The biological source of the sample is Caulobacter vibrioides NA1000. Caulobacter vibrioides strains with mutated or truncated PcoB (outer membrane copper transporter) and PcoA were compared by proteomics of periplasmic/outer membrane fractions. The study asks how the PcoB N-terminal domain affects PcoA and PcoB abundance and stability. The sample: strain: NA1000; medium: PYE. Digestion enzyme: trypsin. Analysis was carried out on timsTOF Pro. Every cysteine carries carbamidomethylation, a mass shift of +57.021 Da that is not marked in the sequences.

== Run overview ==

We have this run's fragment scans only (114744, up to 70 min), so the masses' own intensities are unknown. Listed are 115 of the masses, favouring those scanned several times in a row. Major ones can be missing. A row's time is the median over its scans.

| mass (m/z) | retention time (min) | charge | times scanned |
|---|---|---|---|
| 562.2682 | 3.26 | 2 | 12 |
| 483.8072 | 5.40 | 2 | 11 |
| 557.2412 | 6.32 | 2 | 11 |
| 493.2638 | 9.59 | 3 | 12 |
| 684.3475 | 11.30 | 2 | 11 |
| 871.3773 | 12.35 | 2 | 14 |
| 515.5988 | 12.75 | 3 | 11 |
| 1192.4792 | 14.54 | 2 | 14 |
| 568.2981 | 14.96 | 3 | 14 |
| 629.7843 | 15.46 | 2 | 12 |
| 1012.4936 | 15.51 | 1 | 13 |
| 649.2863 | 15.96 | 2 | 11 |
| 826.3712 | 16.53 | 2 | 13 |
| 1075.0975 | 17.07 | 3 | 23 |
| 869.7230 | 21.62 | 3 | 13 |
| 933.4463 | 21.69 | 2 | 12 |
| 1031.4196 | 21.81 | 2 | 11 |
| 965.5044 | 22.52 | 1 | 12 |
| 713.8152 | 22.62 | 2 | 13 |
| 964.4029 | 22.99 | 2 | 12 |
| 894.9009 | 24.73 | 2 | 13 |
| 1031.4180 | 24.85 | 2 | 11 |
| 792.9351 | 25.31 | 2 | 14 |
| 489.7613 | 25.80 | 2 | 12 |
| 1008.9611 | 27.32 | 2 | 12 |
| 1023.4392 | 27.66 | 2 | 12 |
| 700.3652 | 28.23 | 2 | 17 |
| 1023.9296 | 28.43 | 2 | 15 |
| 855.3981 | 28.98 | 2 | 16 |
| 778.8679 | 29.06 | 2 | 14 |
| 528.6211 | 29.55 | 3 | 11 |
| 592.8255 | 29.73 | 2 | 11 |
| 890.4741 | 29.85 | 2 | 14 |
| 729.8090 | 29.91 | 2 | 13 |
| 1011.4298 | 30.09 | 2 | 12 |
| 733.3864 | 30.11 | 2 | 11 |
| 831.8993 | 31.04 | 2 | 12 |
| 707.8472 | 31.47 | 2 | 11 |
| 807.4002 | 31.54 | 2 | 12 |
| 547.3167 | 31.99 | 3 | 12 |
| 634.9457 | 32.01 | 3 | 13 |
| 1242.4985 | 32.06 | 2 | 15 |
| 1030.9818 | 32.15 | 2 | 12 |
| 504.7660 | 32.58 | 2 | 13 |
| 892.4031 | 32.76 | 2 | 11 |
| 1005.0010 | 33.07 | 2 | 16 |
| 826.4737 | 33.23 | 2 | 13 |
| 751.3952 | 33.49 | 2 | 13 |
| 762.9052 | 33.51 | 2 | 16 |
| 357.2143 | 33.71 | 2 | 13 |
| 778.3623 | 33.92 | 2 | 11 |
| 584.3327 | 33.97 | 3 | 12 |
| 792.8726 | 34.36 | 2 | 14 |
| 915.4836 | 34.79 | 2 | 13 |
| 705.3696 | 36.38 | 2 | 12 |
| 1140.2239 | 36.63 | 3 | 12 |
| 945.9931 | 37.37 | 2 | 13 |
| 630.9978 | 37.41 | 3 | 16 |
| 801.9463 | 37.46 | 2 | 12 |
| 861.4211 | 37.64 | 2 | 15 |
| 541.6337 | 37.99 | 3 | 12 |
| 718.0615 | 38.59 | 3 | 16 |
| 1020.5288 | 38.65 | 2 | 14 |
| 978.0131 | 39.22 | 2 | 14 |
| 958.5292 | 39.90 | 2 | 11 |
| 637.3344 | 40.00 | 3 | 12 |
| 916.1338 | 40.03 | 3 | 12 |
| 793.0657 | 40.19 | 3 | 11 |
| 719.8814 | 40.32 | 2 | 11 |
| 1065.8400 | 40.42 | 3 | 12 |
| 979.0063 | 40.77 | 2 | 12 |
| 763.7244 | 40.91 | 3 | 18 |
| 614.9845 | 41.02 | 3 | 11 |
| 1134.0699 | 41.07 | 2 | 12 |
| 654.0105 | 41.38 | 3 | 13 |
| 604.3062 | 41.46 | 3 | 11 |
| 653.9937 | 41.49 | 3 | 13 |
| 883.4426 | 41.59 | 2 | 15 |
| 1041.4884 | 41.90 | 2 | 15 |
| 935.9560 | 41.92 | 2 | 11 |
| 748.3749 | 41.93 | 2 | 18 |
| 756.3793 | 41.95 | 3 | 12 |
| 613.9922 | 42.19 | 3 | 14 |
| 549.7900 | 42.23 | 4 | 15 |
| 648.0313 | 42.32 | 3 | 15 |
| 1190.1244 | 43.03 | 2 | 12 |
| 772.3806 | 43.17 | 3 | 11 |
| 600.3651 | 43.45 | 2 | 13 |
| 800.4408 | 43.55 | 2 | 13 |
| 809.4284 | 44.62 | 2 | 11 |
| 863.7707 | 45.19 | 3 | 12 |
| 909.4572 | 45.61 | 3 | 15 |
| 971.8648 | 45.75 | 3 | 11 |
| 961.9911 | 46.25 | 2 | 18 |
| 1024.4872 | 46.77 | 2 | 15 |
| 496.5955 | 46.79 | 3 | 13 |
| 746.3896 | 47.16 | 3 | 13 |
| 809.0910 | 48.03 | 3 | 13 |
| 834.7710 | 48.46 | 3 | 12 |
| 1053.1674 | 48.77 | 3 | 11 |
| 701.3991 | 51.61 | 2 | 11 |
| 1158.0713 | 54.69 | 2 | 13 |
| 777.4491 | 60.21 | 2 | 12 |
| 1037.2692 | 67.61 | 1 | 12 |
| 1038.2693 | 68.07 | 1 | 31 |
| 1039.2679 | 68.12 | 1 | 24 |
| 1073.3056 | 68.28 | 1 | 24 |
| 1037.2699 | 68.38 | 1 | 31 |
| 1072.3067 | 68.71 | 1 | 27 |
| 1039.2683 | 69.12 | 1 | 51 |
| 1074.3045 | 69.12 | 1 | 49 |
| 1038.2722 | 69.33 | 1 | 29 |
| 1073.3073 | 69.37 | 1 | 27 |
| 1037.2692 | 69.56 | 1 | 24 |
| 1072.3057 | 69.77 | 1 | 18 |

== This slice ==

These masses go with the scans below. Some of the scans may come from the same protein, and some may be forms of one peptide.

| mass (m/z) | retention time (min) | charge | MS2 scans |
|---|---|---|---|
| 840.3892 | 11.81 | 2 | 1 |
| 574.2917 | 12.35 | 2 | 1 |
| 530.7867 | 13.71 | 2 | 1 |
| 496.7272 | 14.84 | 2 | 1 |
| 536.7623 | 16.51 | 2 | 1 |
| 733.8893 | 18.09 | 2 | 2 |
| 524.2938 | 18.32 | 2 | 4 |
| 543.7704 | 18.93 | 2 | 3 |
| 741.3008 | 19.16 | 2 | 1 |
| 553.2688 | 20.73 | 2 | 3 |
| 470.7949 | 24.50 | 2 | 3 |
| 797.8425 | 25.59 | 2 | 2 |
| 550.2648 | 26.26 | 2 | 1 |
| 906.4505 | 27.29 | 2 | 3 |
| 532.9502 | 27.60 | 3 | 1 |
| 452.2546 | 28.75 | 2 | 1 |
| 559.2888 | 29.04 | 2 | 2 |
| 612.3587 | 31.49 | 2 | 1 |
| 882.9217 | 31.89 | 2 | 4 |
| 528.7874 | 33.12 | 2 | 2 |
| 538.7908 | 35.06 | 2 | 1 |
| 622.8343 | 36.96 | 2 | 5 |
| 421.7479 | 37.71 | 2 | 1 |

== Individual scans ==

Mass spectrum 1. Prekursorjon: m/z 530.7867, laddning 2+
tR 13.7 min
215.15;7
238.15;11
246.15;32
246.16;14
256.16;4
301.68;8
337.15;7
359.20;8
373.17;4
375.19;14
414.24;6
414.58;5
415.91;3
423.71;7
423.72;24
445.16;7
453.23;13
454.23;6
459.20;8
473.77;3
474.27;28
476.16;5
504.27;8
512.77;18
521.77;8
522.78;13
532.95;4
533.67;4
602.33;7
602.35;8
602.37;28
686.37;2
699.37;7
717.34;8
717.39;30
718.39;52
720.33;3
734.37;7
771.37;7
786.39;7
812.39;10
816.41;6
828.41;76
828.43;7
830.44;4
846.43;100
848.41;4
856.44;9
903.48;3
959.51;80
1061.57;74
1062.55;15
Marked peaks: y2 +AR at 246.15 | y3 +E at 375.19 | y4 +V at 474.27 | y5 +K at 602.37 | y6 +D at 717.39 | y6(2+) at 359.20 | y7 +E at 846.43 | y7(2+) at 423.72 | y8 +L at 959.51 | b6 at 686.37 | y6-H2O at 699.37 | y7-H2O at 828.41 | p-H2O(2+) at 521.77 | int. EDK at 373.17
Candidate peptides: {"TLEDKVEAR": "99%"}
From: Lipoprotein (CCNA_03961, A0A0H3IZE7)

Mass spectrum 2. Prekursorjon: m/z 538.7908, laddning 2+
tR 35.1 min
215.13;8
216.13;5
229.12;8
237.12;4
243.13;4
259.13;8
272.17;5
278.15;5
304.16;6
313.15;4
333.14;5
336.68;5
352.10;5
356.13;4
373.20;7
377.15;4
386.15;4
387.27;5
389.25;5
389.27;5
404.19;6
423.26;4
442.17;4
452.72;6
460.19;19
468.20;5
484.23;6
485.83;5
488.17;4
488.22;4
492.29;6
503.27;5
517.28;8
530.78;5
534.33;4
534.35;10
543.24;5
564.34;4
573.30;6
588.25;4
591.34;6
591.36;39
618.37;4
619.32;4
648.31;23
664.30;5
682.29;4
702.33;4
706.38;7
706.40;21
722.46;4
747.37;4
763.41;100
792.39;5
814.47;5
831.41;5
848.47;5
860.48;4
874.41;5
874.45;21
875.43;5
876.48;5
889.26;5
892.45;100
Marked peaks: y3 +VLR at 387.27 | y4 +F at 534.33 | y5 +G at 591.36 | y6 +D at 706.38 | y7 +G at 763.41 | y8 +E at 892.45 | y9(2+) +L at 503.27 | b6 at 543.24 | y7-H2O(2+) at 373.20 | y8-H2O at 874.45 | y8-NH3 at 875.43 | b5-H2O at 468.20 | int. LE at 243.13 | int. GDGF at 377.15
Candidate peptides: {"ALEGDGFVLR": "99%"}
From: MarR-family transcriptional regulator (CCNA_03479, A0A0H3CD65)

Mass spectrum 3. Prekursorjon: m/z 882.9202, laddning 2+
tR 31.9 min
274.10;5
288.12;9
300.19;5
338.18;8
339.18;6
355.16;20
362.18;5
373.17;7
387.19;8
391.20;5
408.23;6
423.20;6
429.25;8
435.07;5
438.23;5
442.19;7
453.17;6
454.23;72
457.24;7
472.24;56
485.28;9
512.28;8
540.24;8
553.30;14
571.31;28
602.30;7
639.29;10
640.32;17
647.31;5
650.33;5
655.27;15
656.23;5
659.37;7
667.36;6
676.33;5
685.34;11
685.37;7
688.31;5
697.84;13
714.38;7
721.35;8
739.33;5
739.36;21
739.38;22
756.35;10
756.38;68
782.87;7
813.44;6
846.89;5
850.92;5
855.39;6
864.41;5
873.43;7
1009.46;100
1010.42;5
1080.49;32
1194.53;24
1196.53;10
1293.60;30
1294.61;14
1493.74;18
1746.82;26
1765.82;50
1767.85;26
Marked peaks: y2 +YR at 338.18 | y4 +SD at 540.24 | y5 +D at 655.27 | y7 +TV at 855.39 | y9 +PG at 1009.46 | y10 +A at 1080.49 | y11 +N at 1194.53 | y12 +V at 1293.60 | y12(2+) at 647.31 | y14 +TV at 1493.74 | b4 at 373.17 | b5 +V at 472.24 | b6 +V at 571.31 | b7 +N at 685.34 | b8 +A at 756.38 | b4-H2O at 355.16 | b5-H2O at 454.23 | b6-H2O at 553.30 | b8-NH3 at 739.36 | b14-H2O at 1294.61 | int. VTV at 300.19
Candidate peptides: {"N(+0.98)GVTVVNAPGTVDSDYR": "98%"}
From: Deoxyuridine 5'-triphosphate nucleotidohydrolase (dut, B8GVZ0)

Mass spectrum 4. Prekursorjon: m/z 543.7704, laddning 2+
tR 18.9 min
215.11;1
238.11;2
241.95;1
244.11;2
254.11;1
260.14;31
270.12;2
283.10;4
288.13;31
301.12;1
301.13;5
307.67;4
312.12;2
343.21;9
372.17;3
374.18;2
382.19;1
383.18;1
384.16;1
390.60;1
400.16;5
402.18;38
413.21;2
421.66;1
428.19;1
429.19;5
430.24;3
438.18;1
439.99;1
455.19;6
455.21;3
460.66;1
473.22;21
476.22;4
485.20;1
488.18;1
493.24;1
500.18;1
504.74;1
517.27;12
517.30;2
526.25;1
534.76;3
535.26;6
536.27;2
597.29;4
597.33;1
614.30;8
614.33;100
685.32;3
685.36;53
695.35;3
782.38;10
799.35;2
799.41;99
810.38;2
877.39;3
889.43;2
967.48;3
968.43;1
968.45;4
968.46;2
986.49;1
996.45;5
Marked peaks: y3 +PAR at 343.21 | y4 +S at 430.24 | y5 +S at 517.27 | y6 +P at 614.33 | y6(2+) at 307.67 | y7 +A at 685.36 | y8 +N at 799.41 | y9(2+) +W at 493.24 | b2 +TW at 288.13 | b3 +N at 402.18 | b4 +A at 473.22 | y4-NH3 at 413.21 | y6-NH3 at 597.29 | y8-NH3 at 782.38 | y9-H2O at 967.48 | y9-NH3 at 968.46 | b2-H2O at 270.12 | b3-H2O at 384.16 | b4-H2O at 455.21 | a2 at 260.14 | a3 at 374.18 | p-H2O(2+) at 534.76 | p-NH3(2+) at 535.26 | int. WN at 301.13 | int. WNA at 372.17
Candidate peptides: {"TWNAPSSPAR": "99%"}
From: TspO protein (CCNA_03369, A0A0H3CEQ4)

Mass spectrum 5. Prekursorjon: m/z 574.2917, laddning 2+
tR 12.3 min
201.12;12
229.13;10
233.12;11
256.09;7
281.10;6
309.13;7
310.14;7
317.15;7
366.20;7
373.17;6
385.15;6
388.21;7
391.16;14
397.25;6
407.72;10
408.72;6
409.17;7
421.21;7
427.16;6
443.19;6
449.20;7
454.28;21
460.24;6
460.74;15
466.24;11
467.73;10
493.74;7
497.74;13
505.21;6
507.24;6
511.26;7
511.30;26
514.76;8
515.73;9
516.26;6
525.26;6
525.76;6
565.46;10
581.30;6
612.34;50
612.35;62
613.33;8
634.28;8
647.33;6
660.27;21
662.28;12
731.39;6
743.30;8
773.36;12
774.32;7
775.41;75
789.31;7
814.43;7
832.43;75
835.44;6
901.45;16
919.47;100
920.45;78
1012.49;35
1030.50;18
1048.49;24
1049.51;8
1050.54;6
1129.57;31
Marked peaks: y3 +HLK at 397.25 | y4 +G at 454.28 | y5 +G at 511.30 | y6 +T at 612.35 | y7 +Y at 775.41 | y7(2+) at 388.21 | y8 +G at 832.43 | y9 +S at 919.47 | y9(2+) at 460.24 | y10 +E at 1048.49 | b4 at 373.17 | y8-H2O at 814.43 | y8-H2O(2+) at 407.72 | y9-H2O at 901.45 | y10-H2O at 1030.50 | a2 at 201.12 | int. SGYT at 409.17
Candidate peptides: {"VESGYTGGHLK": "99%"}
From: Peptide methionine sulfoxide reductase MsrA 2 (msrA2, Q9A9E9)

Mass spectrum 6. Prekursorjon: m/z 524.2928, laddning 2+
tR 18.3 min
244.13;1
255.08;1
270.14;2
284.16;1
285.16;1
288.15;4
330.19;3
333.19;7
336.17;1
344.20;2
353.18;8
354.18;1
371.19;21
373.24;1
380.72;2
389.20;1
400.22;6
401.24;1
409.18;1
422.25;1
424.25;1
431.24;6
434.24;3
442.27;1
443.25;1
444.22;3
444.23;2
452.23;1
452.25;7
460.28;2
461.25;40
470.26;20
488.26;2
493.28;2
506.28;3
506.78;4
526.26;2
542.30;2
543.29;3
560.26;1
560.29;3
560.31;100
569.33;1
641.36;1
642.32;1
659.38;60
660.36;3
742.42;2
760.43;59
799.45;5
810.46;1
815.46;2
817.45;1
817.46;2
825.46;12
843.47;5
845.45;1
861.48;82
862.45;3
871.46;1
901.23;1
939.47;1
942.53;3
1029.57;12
Marked peaks: y3 +ASR at 333.19 | y4 +Q at 461.25 | y5 +V at 560.31 | y6 +V at 659.38 | y6(2+) at 330.19 | y7 +T at 760.43 | y7(2+) at 380.72 | y8 +T at 861.48 | y8(2+) at 431.24 | b3 +SVT at 288.15 | b4 +T at 389.20 | b5 +V at 488.26 | y4-NH3 at 444.22 | y5-H2O at 542.30 | y5-NH3 at 543.29 | y6-H2O at 641.36 | y7-H2O at 742.42 | y8-H2O at 843.47 | y9-H2O at 942.53 | b3-H2O at 270.14 | b4-H2O at 371.19 | b5-H2O at 470.26 | b6-H2O at 569.33 | a5 at 460.28 | int. VTTV at 401.24
Candidate peptides: {"SVTTVVQASR": "99%"}
From: Aminopeptidase (CCNA_02588, A0A0H3CB14)

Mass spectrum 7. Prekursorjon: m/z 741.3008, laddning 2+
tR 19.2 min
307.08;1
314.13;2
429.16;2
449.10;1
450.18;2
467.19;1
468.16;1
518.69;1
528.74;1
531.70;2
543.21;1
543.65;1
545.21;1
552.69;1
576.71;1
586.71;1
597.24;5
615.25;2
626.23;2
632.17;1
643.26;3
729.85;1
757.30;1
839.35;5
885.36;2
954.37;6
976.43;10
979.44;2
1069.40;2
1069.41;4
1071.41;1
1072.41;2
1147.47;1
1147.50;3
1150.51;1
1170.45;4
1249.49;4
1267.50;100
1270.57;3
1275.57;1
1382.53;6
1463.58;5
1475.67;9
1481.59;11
Marked peaks: y3 +CDR at 450.18 | y4 +F at 597.24 | y7 +GGQ at 839.35 | y8 +D at 954.37 | y9 +D at 1069.40 | y10 +T at 1170.45 | y11 +P at 1267.50 | y12 +D at 1382.53 | b6 at 643.26 | b8 +GG at 757.30 | b9 +Q at 885.36 | y10-H2O(2+) at 576.71 | y11-H2O at 1249.49 | p at 1481.59 | int. DPTD at 429.16
Candidate peptides: {"VDPTDDGGQFCDR": "99%"}
From: Peptide methionine sulfoxide reductase MsrA 2 (msrA2, Q9A9E9)

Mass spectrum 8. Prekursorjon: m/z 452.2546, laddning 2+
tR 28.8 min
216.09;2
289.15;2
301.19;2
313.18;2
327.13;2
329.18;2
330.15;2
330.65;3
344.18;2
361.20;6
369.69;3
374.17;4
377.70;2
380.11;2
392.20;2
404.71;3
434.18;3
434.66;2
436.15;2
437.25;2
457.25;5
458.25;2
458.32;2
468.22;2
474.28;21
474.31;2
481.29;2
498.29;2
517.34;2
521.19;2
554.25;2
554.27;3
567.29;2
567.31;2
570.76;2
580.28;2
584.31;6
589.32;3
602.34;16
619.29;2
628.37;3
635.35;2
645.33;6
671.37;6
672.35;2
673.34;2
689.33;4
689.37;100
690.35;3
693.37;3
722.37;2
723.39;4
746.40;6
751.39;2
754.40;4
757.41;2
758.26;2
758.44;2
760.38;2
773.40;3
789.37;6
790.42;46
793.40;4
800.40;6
Marked peaks: y2 +WR at 361.20 | y3 +L at 474.28 | y4 +Q at 602.34 | y5 +S at 689.37 | y6 +T at 790.42 | y3-NH3 at 457.25 | y5-H2O at 671.37 | y5-NH3 at 672.35 | y6-NH3 at 773.40
Candidate peptides: {"LTSQLWR": "99%"}
From: TspO protein (CCNA_03369, A0A0H3CEQ4)

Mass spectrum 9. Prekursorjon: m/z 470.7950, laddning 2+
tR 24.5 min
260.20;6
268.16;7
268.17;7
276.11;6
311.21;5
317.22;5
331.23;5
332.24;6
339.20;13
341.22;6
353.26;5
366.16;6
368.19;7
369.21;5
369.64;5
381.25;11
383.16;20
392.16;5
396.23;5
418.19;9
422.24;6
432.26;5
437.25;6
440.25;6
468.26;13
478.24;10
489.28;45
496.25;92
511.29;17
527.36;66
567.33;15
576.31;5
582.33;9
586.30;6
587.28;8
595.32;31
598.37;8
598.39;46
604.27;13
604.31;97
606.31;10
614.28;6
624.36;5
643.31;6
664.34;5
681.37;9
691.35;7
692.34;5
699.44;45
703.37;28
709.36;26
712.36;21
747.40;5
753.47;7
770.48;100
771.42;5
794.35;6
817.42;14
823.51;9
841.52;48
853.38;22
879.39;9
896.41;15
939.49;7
Marked peaks: y2 +LK at 260.20 | y3 +A at 331.23 | y5 +PV at 527.36 | y6 +A at 598.39 | y7 +T at 699.44 | y8 +A at 770.48 | y9 +A at 841.52 | b6 at 511.29 | y7-H2O(2+) at 341.22 | y9-H2O at 823.51 | int. APVA at 339.20 | int. PVAL at 381.25
Candidate peptides: {"VAATAPVALK": "99%"}
From: Aminopeptidase (CCNA_02588, A0A0H3CB14)

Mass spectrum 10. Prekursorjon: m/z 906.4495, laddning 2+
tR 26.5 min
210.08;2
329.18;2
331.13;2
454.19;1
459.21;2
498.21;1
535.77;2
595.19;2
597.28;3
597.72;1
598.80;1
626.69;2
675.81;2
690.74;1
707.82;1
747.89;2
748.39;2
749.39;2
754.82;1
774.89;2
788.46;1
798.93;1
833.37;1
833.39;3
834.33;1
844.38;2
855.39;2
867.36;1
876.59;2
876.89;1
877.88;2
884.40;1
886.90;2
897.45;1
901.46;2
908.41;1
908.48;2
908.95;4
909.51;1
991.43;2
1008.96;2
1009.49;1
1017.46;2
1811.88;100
Marked peaks: nothing assigned
Candidate peptides: none found

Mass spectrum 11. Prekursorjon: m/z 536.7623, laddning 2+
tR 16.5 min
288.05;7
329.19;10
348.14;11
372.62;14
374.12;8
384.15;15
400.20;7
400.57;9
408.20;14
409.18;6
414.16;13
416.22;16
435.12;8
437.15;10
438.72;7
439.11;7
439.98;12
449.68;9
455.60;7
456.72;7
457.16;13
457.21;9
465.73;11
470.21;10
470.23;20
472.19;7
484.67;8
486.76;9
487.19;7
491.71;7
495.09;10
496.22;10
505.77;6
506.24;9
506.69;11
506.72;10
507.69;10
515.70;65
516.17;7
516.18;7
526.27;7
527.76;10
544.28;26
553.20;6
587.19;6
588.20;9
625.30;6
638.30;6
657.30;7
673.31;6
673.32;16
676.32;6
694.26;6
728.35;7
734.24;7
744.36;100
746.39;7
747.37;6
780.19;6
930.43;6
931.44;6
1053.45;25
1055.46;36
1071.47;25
Marked peaks: y3 +GPR at 329.19 | y4 +S at 416.22 | y5 +Q at 544.28 | y6 +E at 673.32 | y7 +A at 744.36 | y8 +W at 930.43 | b4 at 400.20 | b6 +EQ at 657.30 | y5-H2O at 526.27 | y8-H2O(2+) at 456.72 | y8-NH3(2+) at 457.21 | y8 M+1 at 931.44
Candidate peptides: {"AAWAEQSGPR": "99%"}
From: Conserved hypothetical membrane protein (CCNA_03540, A0A0H3CCH9)

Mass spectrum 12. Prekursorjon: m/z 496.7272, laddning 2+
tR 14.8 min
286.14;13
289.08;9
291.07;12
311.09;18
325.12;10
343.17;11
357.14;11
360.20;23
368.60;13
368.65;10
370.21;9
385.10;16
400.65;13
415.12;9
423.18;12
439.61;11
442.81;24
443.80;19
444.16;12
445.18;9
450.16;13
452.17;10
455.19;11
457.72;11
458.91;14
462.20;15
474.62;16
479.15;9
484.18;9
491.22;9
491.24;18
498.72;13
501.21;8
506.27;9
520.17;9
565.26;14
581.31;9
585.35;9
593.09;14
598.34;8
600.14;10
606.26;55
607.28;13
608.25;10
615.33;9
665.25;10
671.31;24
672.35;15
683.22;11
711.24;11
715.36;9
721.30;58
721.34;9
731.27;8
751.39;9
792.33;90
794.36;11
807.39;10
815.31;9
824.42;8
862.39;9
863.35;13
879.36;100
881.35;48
Marked peaks: y3 +QGR at 360.20 | y4 +M at 491.24 | y5 +D at 606.26 | y6 +D at 721.30 | y7 +A at 792.33 | y8 +S at 879.36 | y3-NH3 at 343.17
Candidate peptides: {"LSADDMQGR": "99%"}
From: Aminopeptidase (CCNA_02588, A0A0H3CB14)

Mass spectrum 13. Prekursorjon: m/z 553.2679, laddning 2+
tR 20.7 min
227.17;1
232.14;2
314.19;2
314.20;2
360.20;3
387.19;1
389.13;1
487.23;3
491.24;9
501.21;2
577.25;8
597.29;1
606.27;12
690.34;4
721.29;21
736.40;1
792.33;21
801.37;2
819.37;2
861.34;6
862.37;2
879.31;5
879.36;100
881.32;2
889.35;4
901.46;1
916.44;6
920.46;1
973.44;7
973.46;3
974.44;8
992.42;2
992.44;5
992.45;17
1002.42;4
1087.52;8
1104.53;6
Compared with scan 12, this peptide measures about 113.08 Da heavier. Shared peaks include that scan's y3, y4, y5, y6, y7 and y8.
Marked peaks: y3 +QGR at 360.20 | y4 +M at 491.24 | y5 +D at 606.27 | y6 +D at 721.29 | y7 +A at 792.33 | y8 +S at 879.36 | y9 +L at 992.45 | y8-H2O at 861.34 | y9-H2O at 974.44 | b6-H2O at 597.29 | int. LSAD at 387.19 | int. SADD at 389.13
Candidate peptides: {"ILSADDMQGR": "99%"}
From: Aminopeptidase (CCNA_02588, A0A0H3CB14)

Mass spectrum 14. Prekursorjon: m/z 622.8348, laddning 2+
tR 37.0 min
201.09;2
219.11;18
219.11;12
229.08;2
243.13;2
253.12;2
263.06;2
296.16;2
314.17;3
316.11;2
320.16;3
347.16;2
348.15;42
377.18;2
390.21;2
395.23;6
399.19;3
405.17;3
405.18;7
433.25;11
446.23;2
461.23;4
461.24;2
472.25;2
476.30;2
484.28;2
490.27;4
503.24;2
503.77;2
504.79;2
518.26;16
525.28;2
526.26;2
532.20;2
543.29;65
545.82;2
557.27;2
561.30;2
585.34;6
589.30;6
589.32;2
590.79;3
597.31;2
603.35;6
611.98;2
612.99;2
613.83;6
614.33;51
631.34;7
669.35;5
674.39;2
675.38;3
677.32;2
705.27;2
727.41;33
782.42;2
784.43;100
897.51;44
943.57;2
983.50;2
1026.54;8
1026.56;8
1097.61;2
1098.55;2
Marked peaks: y4 at 446.23 | y5 +P at 543.29 | y6 +A at 614.33 | y7 +L at 727.41 | y8 +G at 784.43 | y9 +I at 897.51 | y10 +E at 1026.56 | y11 +A at 1097.61 | b2 +FA at 219.11 | b3 +E at 348.15 | b4 +I at 461.24 | b5 +G at 518.26 | b6 +L at 631.34 | y5-H2O at 525.28 | y5-NH3 at 526.26 | y6-NH3 at 597.31 | y10-H2O(2+) at 504.79 | a3 at 320.16 | a4 at 433.25 | a5 at 490.27 | a6 at 603.35 | p-H2O(2+) at 613.83 | int. AE at 201.09 | int. EI at 243.13 | int. AEI at 314.17
Candidate peptides: {"FAEIGLAPVGDR": "99%"}
From: Aminopeptidase (CCNA_02588, A0A0H3CB14)

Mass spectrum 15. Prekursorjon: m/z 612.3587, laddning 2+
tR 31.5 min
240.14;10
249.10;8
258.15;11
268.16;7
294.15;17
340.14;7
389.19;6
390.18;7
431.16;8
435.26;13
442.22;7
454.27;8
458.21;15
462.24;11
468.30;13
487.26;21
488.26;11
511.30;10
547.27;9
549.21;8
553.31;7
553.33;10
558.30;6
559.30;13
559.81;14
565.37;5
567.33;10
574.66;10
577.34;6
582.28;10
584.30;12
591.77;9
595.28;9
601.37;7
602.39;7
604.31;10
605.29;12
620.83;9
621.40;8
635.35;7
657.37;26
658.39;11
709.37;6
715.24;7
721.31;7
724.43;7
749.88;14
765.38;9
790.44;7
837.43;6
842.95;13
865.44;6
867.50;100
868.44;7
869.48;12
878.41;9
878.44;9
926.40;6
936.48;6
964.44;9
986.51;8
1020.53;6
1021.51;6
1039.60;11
Marked peaks: y4 at 487.26 | y5 +A at 558.30 | y6 +V at 657.37 | y8 +PL at 867.50 | b5 at 454.27 | b3-H2O at 268.16
Candidate peptides: {"ALTAPLVAPQSR": "99%"}
From: Conserved hypothetical membrane protein (CCNA_03540, A0A0H3CCH9)

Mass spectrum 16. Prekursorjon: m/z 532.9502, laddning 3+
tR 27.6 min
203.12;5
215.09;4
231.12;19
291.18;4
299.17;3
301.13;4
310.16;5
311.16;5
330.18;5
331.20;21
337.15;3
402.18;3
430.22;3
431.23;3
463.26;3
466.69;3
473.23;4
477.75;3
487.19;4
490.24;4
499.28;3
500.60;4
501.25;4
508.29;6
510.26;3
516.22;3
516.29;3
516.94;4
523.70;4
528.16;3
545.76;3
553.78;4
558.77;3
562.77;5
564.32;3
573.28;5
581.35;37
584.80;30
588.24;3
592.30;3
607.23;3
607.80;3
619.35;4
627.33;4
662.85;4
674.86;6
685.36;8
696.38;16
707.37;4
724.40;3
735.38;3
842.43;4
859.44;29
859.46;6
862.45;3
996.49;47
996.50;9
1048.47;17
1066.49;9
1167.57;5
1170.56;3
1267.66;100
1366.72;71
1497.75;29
Marked peaks: y3 +GVR at 331.20 | y5 +HL at 581.35 | y5(2+) at 291.18 | y6 +D at 696.38 | y7 +Y at 859.44 | y8 +H at 996.50 | y10(2+) +TA at 584.80 | y11 +V at 1267.66 | y12 +V at 1366.72 | y13 +M at 1497.75 | b2 +VM at 231.12 | b3 +V at 330.18 | y5-NH3 at 564.32 | y7-NH3 at 842.43 | y8-NH3(2+) at 490.24 | y12-H2O(2+) at 674.86 | a2 at 203.12 | int. HY at 301.13 | int. MVVT at 431.23
Candidate peptides: {"VMVVTAHYDHLGVR": "99%"}
From: Aminopeptidase (CCNA_02588, A0A0H3CB14)

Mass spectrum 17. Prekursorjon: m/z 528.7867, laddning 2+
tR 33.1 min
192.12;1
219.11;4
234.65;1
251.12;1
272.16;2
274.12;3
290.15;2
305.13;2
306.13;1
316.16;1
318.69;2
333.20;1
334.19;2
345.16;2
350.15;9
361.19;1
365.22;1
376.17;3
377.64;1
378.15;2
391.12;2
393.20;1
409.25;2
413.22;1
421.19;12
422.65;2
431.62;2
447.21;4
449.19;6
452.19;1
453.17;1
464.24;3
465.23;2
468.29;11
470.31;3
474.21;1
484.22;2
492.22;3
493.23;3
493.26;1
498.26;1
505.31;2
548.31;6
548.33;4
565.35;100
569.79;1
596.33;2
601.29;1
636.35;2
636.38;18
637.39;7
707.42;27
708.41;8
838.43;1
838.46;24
Marked peaks: y4 at 468.29 | y5 +P at 565.35 | y6 +A at 636.38 | y6(2+) at 318.69 | y7 +A at 707.42 | y8 +M at 838.46 | y9(2+) +F at 493.26 | b2 +AF at 219.11 | b3 +M at 350.15 | b4 +A at 421.19 | b5 +A at 492.22 | y5-NH3 at 548.31 | b5-H2O at 474.21 | a4 at 393.20 | int. MAA at 274.12 | int. APPV at 365.22
Candidate peptides: {"AFMAAPPVPR": "99%"}
From: Aminopeptidase (CCNA_02588, A0A0H3CB14)

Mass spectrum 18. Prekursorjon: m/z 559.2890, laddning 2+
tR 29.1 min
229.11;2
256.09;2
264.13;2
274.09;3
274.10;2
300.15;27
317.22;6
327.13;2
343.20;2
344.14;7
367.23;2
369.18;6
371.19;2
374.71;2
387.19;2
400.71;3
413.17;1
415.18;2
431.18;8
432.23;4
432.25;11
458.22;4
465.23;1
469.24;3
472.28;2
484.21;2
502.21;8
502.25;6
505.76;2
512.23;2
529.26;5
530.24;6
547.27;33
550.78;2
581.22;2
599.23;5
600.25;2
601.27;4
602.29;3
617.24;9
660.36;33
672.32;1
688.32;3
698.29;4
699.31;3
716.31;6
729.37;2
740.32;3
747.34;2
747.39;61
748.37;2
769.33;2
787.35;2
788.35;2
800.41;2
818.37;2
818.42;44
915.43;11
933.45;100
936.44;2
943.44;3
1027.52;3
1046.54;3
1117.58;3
Marked peaks: y3 +VAK at 317.22 | y4 +D at 432.25 | y5 +D at 547.27 | y6 +L at 660.36 | y7 +S at 747.39 | y8 +A at 818.42 | y9 +D at 933.45 | y10 +L at 1046.54 | b3 +ALD at 300.15 | b4 +A at 371.19 | b5 +S at 458.22 | y5-H2O at 529.26 | y5-NH3 at 530.24 | y7-H2O at 729.37 | y8-H2O at 800.41 | y8-H2O(2+) at 400.71 | y9-H2O at 915.43 | a4 at 343.20 | p-NH3(2+) at 550.78 | int. DAS-H2O at 256.09 | int. DAS at 274.10 | int. SLDD at 431.18
Candidate peptides: {"ALDASLDDVAK": "99%"}
From: Aminopeptidase (CCNA_02588, A0A0H3CB14)

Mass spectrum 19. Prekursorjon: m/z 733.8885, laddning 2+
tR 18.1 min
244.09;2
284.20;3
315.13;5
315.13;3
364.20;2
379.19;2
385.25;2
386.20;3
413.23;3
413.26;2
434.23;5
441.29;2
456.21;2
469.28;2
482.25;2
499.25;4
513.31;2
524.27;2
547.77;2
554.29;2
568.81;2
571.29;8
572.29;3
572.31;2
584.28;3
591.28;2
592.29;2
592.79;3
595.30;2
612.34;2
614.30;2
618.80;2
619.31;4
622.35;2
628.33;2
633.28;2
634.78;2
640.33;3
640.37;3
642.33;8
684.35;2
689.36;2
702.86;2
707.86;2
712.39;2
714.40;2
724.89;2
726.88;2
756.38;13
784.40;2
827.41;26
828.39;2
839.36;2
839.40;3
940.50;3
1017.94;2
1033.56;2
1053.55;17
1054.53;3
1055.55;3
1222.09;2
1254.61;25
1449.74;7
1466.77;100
Marked peaks: y4 at 434.23 | y5 +H at 571.29 | y6 +A at 642.33 | y7 +N at 756.38 | y8 +A at 827.41 | y9 +I at 940.50 | y10 +N at 1054.53 | y11(2+) +E at 592.29 | y12 +A at 1254.61 | y13(2+) +I at 684.35 | b4 at 413.23 | b6 +NI at 640.37 | b10 at 1033.56 | y12-H2O(2+) at 618.80 | y12-NH3(2+) at 619.31 | b6-H2O at 622.35 | p-H2O(2+) at 724.89 | p at 1466.77 | int. AEN at 315.13
Candidate peptides: {"VIAENIANAHSTAR": "99%"}
From: Flagellar basal-body rod protein FlgC (flgC, A0A0H3C743)

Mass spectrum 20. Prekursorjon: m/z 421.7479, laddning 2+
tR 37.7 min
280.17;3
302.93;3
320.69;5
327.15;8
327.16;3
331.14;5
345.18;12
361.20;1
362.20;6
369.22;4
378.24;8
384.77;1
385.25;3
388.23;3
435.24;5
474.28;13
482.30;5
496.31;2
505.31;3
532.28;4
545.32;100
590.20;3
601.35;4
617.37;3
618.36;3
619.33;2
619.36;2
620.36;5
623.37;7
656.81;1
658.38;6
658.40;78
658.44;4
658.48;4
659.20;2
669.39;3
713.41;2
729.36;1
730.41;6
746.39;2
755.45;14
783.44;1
Marked peaks: y2 +WR at 361.20 | y3 +L at 474.28 | y4 +A at 545.32 | y5 +L at 658.40 | y6 +P at 755.45 | y6(2+) at 378.24 | b4 at 369.22 | b5 +L at 482.30 | b3-H2O at 280.17
Candidate peptides: {"SPLALWR": "98%"}
From: Conserved hypothetical membrane protein (CCNA_03540, A0A0H3CCH9)

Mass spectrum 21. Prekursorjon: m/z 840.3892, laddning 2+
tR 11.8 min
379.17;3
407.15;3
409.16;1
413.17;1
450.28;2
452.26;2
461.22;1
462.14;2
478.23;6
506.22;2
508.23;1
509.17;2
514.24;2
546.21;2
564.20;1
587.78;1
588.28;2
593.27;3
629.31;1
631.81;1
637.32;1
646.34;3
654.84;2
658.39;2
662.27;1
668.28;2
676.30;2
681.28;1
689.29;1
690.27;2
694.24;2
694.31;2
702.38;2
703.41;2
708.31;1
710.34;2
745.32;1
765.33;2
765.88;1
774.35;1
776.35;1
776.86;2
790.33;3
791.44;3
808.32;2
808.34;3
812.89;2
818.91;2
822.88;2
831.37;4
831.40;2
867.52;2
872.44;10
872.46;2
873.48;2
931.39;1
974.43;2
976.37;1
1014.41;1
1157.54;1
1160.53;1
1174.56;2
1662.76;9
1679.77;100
Marked peaks: y4 at 452.26 | y6 +GH at 646.34 | y8 +PE at 872.44 | y11 +SNT at 1174.56 | y11(2+) at 587.78 | y12(2+) +V at 637.32 | y14(2+) +DY at 776.35 | b4 at 407.15 | b5 +V at 506.22 | b8 +SNT at 808.34 | y6-NH3 at 629.31 | y11-NH3 at 1157.54 | y13-NH3(2+) at 710.34 | b7-H2O at 689.29 | b7-NH3 at 690.27 | b8-H2O at 790.33 | a5 at 478.23 | p-H2O(2+) at 831.40 | p at 1679.77
Candidate peptides: {"GADYVSNTPEGHAHPK": "90%"}
From: SpsF-related cytidylyltransferase (CCNA_02946, A0A0H3CBW8)

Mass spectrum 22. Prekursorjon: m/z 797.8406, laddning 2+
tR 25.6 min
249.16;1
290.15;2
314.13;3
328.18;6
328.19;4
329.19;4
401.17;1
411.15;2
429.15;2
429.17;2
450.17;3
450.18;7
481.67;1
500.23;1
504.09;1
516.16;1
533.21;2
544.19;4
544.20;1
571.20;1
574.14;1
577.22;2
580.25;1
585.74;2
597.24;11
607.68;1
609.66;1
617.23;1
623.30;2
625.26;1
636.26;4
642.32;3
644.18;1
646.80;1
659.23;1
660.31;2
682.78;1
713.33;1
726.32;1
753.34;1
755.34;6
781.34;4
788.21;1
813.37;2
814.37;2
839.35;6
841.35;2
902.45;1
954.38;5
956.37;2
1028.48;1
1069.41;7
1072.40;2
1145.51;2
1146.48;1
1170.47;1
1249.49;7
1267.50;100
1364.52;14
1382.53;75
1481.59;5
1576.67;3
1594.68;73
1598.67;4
Against scan 7, this peptide measures about 113.08 Da heavier. Recurring here: scan 7's y3, y4, y7, y8, y9, y10, y11 and y12.
Marked peaks: y2 +DR at 290.15 | y3 +C at 450.18 | y4 +F at 597.24 | y7 +GGQ at 839.35 | y8 +D at 954.38 | y9 +D at 1069.41 | y10 +T at 1170.47 | y11 +P at 1267.50 | y12 +D at 1382.53 | y13 +V at 1481.59 | b3 +LVD at 328.18 | b8 at 813.37 | b11 +GQF at 1145.51 | y10-NH3(2+) at 577.22 | y11-H2O at 1249.49 | y11-H2O(2+) at 625.26 | y12-H2O at 1364.52 | b6-H2O at 623.30 | p at 1594.68
Candidate peptides: {"LVDPTDDGGQFCDR": "99%"}
From: Peptide methionine sulfoxide reductase MsrA 2 (msrA2, Q9A9E9)

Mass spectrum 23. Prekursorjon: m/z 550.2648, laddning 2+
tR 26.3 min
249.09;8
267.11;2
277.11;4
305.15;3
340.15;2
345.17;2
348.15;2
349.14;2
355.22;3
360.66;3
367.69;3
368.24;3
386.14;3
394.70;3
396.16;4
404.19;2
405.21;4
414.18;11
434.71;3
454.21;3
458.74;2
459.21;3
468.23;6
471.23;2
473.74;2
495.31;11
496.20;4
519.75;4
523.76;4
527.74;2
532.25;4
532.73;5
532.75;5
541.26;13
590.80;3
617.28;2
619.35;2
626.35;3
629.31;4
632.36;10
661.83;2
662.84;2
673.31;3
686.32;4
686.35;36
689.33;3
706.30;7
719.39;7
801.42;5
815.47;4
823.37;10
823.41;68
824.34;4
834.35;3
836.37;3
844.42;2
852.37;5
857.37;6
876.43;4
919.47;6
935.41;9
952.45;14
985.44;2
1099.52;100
Marked peaks: y6 at 686.35 | y7 +H at 823.41 | y8 +E at 952.45 | b3 +FEH at 414.18 | b7 at 852.37 | b7-H2O at 834.35 | b8-H2O at 935.41 | p-H2O(2+) at 541.26 | p at 1099.52
Candidate peptides: {"FEHGFSFTK": "98%"}
From: Aminopeptidase (CCNA_02588, A0A0H3CB14)

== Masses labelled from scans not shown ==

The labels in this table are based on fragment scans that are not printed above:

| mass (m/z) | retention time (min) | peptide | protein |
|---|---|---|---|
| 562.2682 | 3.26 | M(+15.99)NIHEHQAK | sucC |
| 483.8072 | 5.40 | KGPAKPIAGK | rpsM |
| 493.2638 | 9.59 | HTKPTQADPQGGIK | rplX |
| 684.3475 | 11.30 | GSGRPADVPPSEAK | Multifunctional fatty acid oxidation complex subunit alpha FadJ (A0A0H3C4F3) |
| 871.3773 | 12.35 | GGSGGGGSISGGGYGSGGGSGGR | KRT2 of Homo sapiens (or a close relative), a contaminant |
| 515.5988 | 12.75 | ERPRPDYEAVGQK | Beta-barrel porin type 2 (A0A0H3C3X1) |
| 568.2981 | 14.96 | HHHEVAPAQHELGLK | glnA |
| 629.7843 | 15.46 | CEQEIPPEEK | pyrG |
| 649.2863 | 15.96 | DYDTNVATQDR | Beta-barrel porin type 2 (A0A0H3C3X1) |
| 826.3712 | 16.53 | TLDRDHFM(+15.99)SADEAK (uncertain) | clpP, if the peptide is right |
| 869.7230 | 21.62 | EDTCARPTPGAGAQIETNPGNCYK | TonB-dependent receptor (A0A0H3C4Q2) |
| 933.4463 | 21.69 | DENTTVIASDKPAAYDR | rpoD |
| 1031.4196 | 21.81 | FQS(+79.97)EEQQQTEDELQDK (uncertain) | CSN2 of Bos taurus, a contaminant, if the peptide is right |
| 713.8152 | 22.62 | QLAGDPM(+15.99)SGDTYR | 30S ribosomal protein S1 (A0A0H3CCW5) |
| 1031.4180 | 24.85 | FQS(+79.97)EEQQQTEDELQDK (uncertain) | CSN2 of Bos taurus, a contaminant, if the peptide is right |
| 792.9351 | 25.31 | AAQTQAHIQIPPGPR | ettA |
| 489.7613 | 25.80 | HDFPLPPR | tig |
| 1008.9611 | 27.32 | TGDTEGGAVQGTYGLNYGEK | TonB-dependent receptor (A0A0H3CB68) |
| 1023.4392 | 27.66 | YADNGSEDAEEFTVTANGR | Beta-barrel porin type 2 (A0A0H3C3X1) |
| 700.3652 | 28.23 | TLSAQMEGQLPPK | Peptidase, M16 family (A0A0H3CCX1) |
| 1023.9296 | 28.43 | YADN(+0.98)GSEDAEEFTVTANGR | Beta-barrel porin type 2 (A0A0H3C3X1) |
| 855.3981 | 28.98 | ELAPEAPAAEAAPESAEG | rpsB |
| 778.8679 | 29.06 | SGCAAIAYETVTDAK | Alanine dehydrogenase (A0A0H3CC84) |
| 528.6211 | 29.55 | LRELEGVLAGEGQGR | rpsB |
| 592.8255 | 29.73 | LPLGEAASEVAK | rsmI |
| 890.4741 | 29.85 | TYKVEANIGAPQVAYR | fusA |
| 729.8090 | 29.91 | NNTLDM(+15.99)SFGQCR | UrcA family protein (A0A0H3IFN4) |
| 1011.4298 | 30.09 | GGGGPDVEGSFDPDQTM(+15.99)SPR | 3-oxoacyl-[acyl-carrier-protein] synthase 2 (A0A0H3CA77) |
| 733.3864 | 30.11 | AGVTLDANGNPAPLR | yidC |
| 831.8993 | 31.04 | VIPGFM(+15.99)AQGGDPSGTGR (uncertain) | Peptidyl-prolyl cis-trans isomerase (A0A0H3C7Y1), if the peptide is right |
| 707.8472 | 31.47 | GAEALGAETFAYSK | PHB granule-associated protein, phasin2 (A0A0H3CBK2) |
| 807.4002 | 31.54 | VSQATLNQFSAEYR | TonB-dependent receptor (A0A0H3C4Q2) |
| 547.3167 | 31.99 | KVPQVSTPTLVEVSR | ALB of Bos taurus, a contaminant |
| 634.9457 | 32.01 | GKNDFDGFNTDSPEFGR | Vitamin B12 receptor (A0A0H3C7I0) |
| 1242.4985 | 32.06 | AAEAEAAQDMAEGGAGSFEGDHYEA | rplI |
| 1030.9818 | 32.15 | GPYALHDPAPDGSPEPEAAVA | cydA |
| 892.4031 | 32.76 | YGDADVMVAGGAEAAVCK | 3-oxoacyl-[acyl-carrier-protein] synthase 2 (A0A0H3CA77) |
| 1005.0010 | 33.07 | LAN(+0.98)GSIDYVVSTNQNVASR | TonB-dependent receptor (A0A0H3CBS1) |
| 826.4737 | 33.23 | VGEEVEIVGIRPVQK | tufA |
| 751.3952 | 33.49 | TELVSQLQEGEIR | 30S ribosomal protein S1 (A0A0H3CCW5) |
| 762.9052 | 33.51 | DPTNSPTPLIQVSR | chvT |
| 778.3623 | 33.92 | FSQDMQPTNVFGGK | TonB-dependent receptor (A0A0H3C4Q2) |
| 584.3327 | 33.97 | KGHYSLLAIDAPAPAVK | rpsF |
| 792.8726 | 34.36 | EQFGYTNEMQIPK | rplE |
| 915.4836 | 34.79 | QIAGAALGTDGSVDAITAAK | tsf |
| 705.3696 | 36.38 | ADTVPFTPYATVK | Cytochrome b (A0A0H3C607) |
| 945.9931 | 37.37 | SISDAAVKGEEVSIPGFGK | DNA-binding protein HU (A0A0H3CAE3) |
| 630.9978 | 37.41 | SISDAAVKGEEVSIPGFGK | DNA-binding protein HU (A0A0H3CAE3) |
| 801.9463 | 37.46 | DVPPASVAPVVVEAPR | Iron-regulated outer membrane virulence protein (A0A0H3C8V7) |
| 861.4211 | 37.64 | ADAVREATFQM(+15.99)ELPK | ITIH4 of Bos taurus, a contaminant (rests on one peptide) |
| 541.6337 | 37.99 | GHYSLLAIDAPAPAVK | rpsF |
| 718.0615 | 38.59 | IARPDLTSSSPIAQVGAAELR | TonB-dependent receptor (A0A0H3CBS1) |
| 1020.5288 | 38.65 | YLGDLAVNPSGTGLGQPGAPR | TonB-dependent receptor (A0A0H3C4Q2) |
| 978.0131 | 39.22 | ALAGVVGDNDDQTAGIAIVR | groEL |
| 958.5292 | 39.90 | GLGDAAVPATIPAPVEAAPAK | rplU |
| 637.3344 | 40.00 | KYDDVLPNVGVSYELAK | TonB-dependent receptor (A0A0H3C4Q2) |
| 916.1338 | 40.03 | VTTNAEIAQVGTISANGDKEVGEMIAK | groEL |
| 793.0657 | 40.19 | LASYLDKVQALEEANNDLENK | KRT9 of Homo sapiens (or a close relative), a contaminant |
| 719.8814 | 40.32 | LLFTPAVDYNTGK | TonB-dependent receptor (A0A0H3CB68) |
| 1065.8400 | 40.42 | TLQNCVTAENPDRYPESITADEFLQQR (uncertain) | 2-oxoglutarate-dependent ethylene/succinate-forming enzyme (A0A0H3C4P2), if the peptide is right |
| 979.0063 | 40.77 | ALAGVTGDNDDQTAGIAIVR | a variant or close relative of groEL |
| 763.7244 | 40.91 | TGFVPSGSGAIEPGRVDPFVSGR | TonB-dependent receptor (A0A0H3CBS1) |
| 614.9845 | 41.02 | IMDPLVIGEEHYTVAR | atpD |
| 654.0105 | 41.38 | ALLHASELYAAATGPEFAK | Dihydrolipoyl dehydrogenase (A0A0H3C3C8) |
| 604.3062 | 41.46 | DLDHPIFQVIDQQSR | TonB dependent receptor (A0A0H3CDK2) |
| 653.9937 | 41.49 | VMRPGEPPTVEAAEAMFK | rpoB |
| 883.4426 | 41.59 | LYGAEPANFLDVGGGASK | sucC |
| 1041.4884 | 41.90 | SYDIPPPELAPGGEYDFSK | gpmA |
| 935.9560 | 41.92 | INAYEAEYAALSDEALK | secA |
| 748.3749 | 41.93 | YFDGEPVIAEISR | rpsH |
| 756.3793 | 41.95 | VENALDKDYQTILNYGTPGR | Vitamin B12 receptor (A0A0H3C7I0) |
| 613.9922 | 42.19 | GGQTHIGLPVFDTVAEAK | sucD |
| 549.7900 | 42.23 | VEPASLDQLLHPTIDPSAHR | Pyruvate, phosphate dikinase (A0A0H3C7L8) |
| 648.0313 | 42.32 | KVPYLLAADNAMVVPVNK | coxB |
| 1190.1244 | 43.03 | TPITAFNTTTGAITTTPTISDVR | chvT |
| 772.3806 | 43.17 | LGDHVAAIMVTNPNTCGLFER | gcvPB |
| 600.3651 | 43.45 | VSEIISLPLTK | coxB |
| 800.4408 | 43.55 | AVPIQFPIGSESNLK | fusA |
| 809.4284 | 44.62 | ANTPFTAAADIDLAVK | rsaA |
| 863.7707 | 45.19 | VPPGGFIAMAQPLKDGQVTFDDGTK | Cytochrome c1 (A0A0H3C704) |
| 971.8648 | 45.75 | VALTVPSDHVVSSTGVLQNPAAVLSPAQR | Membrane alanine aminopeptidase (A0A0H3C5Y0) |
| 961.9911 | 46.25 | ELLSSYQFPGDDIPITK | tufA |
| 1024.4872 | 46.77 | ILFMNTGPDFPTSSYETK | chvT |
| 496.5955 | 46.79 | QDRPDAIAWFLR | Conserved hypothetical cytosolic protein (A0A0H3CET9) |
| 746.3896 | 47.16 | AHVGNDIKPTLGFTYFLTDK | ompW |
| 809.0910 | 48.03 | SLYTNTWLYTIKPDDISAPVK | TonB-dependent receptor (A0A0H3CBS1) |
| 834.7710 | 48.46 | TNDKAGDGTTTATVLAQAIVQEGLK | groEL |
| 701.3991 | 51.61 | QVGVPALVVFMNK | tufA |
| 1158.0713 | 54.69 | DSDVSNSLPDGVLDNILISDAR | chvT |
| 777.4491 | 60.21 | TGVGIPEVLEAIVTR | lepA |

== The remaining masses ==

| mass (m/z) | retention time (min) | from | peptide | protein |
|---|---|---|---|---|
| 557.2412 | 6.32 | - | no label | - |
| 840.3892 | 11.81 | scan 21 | GADYVSNTPEGHAHPK | SpsF-related cytidylyltransferase (A0A0H3CBW8) |
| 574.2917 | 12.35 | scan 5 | VESGYTGGHLK | msrA2 |
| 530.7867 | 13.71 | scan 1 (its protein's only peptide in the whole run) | TLEDKVEAR | Lipoprotein (A0A0H3IZE7) (rests on one peptide) |
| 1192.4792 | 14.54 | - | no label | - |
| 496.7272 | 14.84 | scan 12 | LSADDMQGR | Aminopeptidase (A0A0H3CB14) |
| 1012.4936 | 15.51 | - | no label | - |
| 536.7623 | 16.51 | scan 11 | AAWAEQSGPR | Conserved hypothetical membrane protein (A0A0H3CCH9) |
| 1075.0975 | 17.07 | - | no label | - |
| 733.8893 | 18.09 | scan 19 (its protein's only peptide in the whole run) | VIAENIANAHSTAR | flgC (rests on one peptide) |
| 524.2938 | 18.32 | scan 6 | SVTTVVQASR | Aminopeptidase (A0A0H3CB14) |
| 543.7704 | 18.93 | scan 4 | TWNAPSSPAR | TspO protein (A0A0H3CEQ4) |
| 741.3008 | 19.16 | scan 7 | VDPTDDGGQFCDR | msrA2 |
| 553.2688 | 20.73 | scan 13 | ILSADDMQGR | Aminopeptidase (A0A0H3CB14) |
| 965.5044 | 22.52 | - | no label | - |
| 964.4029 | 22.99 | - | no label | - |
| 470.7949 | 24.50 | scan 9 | VAATAPVALK | Aminopeptidase (A0A0H3CB14) |
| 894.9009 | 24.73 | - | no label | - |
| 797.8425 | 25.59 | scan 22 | LVDPTDDGGQFCDR | msrA2 |
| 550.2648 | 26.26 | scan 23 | FEHGFSFTK | Aminopeptidase (A0A0H3CB14) |
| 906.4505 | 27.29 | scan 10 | no label | - |
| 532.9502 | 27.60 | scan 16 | VMVVTAHYDHLGVR | Aminopeptidase (A0A0H3CB14) |
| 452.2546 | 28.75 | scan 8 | LTSQLWR | TspO protein (A0A0H3CEQ4) |
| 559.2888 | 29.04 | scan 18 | ALDASLDDVAK | Aminopeptidase (A0A0H3CB14) |
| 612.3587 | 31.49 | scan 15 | ALTAPLVAPQSR | Conserved hypothetical membrane protein (A0A0H3CCH9) |
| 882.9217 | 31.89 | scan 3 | N(+0.98)GVTVVNAPGTVDSDYR | dut |
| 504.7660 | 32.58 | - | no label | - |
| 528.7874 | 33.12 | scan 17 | AFMAAPPVPR | Aminopeptidase (A0A0H3CB14) |
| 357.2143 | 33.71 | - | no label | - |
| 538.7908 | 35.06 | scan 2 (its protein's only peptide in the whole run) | ALEGDGFVLR | MarR-family transcriptional regulator (A0A0H3CD65) (rests on one peptide) |
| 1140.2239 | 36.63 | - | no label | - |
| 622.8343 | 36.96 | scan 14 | FAEIGLAPVGDR | Aminopeptidase (A0A0H3CB14) |
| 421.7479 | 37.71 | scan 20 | SPLALWR | Conserved hypothetical membrane protein (A0A0H3CCH9) |
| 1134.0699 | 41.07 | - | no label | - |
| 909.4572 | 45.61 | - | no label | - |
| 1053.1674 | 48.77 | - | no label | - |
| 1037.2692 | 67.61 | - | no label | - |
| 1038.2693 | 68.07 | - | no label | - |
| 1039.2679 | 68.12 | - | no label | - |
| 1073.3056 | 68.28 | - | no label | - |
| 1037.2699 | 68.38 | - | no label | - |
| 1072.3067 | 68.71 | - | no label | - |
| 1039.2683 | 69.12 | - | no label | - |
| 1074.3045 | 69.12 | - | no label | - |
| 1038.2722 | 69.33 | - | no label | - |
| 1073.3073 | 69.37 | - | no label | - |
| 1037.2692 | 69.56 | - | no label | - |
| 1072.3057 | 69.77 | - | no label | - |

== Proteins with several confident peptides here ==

- Scans 4 and 8: 2 peptides of TspO protein (CCNA_03369, A0A0H3CEQ4). These scans cover residues 100-109 and 175-181 of its 191 residues.
- Scans 5, 7 and 22: 3 peptides of Peptide methionine sulfoxide reductase MsrA 2 (msrA2, Q9A9E9). These scans cover residues 53-63 and 102-115 of its 196 residues.
- Scans 6, 9, 12, 13, 14, 16, 17, 18 and 23: 9 peptides of Aminopeptidase (CCNA_02588, A0A0H3CB14). These scans cover residues 36-45, 63-83, 106-119, 170-179, 217-226 and 285-305 of its 309 residues.
- Scans 11, 15 and 20: 3 peptides of Conserved hypothetical membrane protein (CCNA_03540, A0A0H3CCH9). These scans cover residues 3-9, 58-69 and 71-80 of its 218 residues.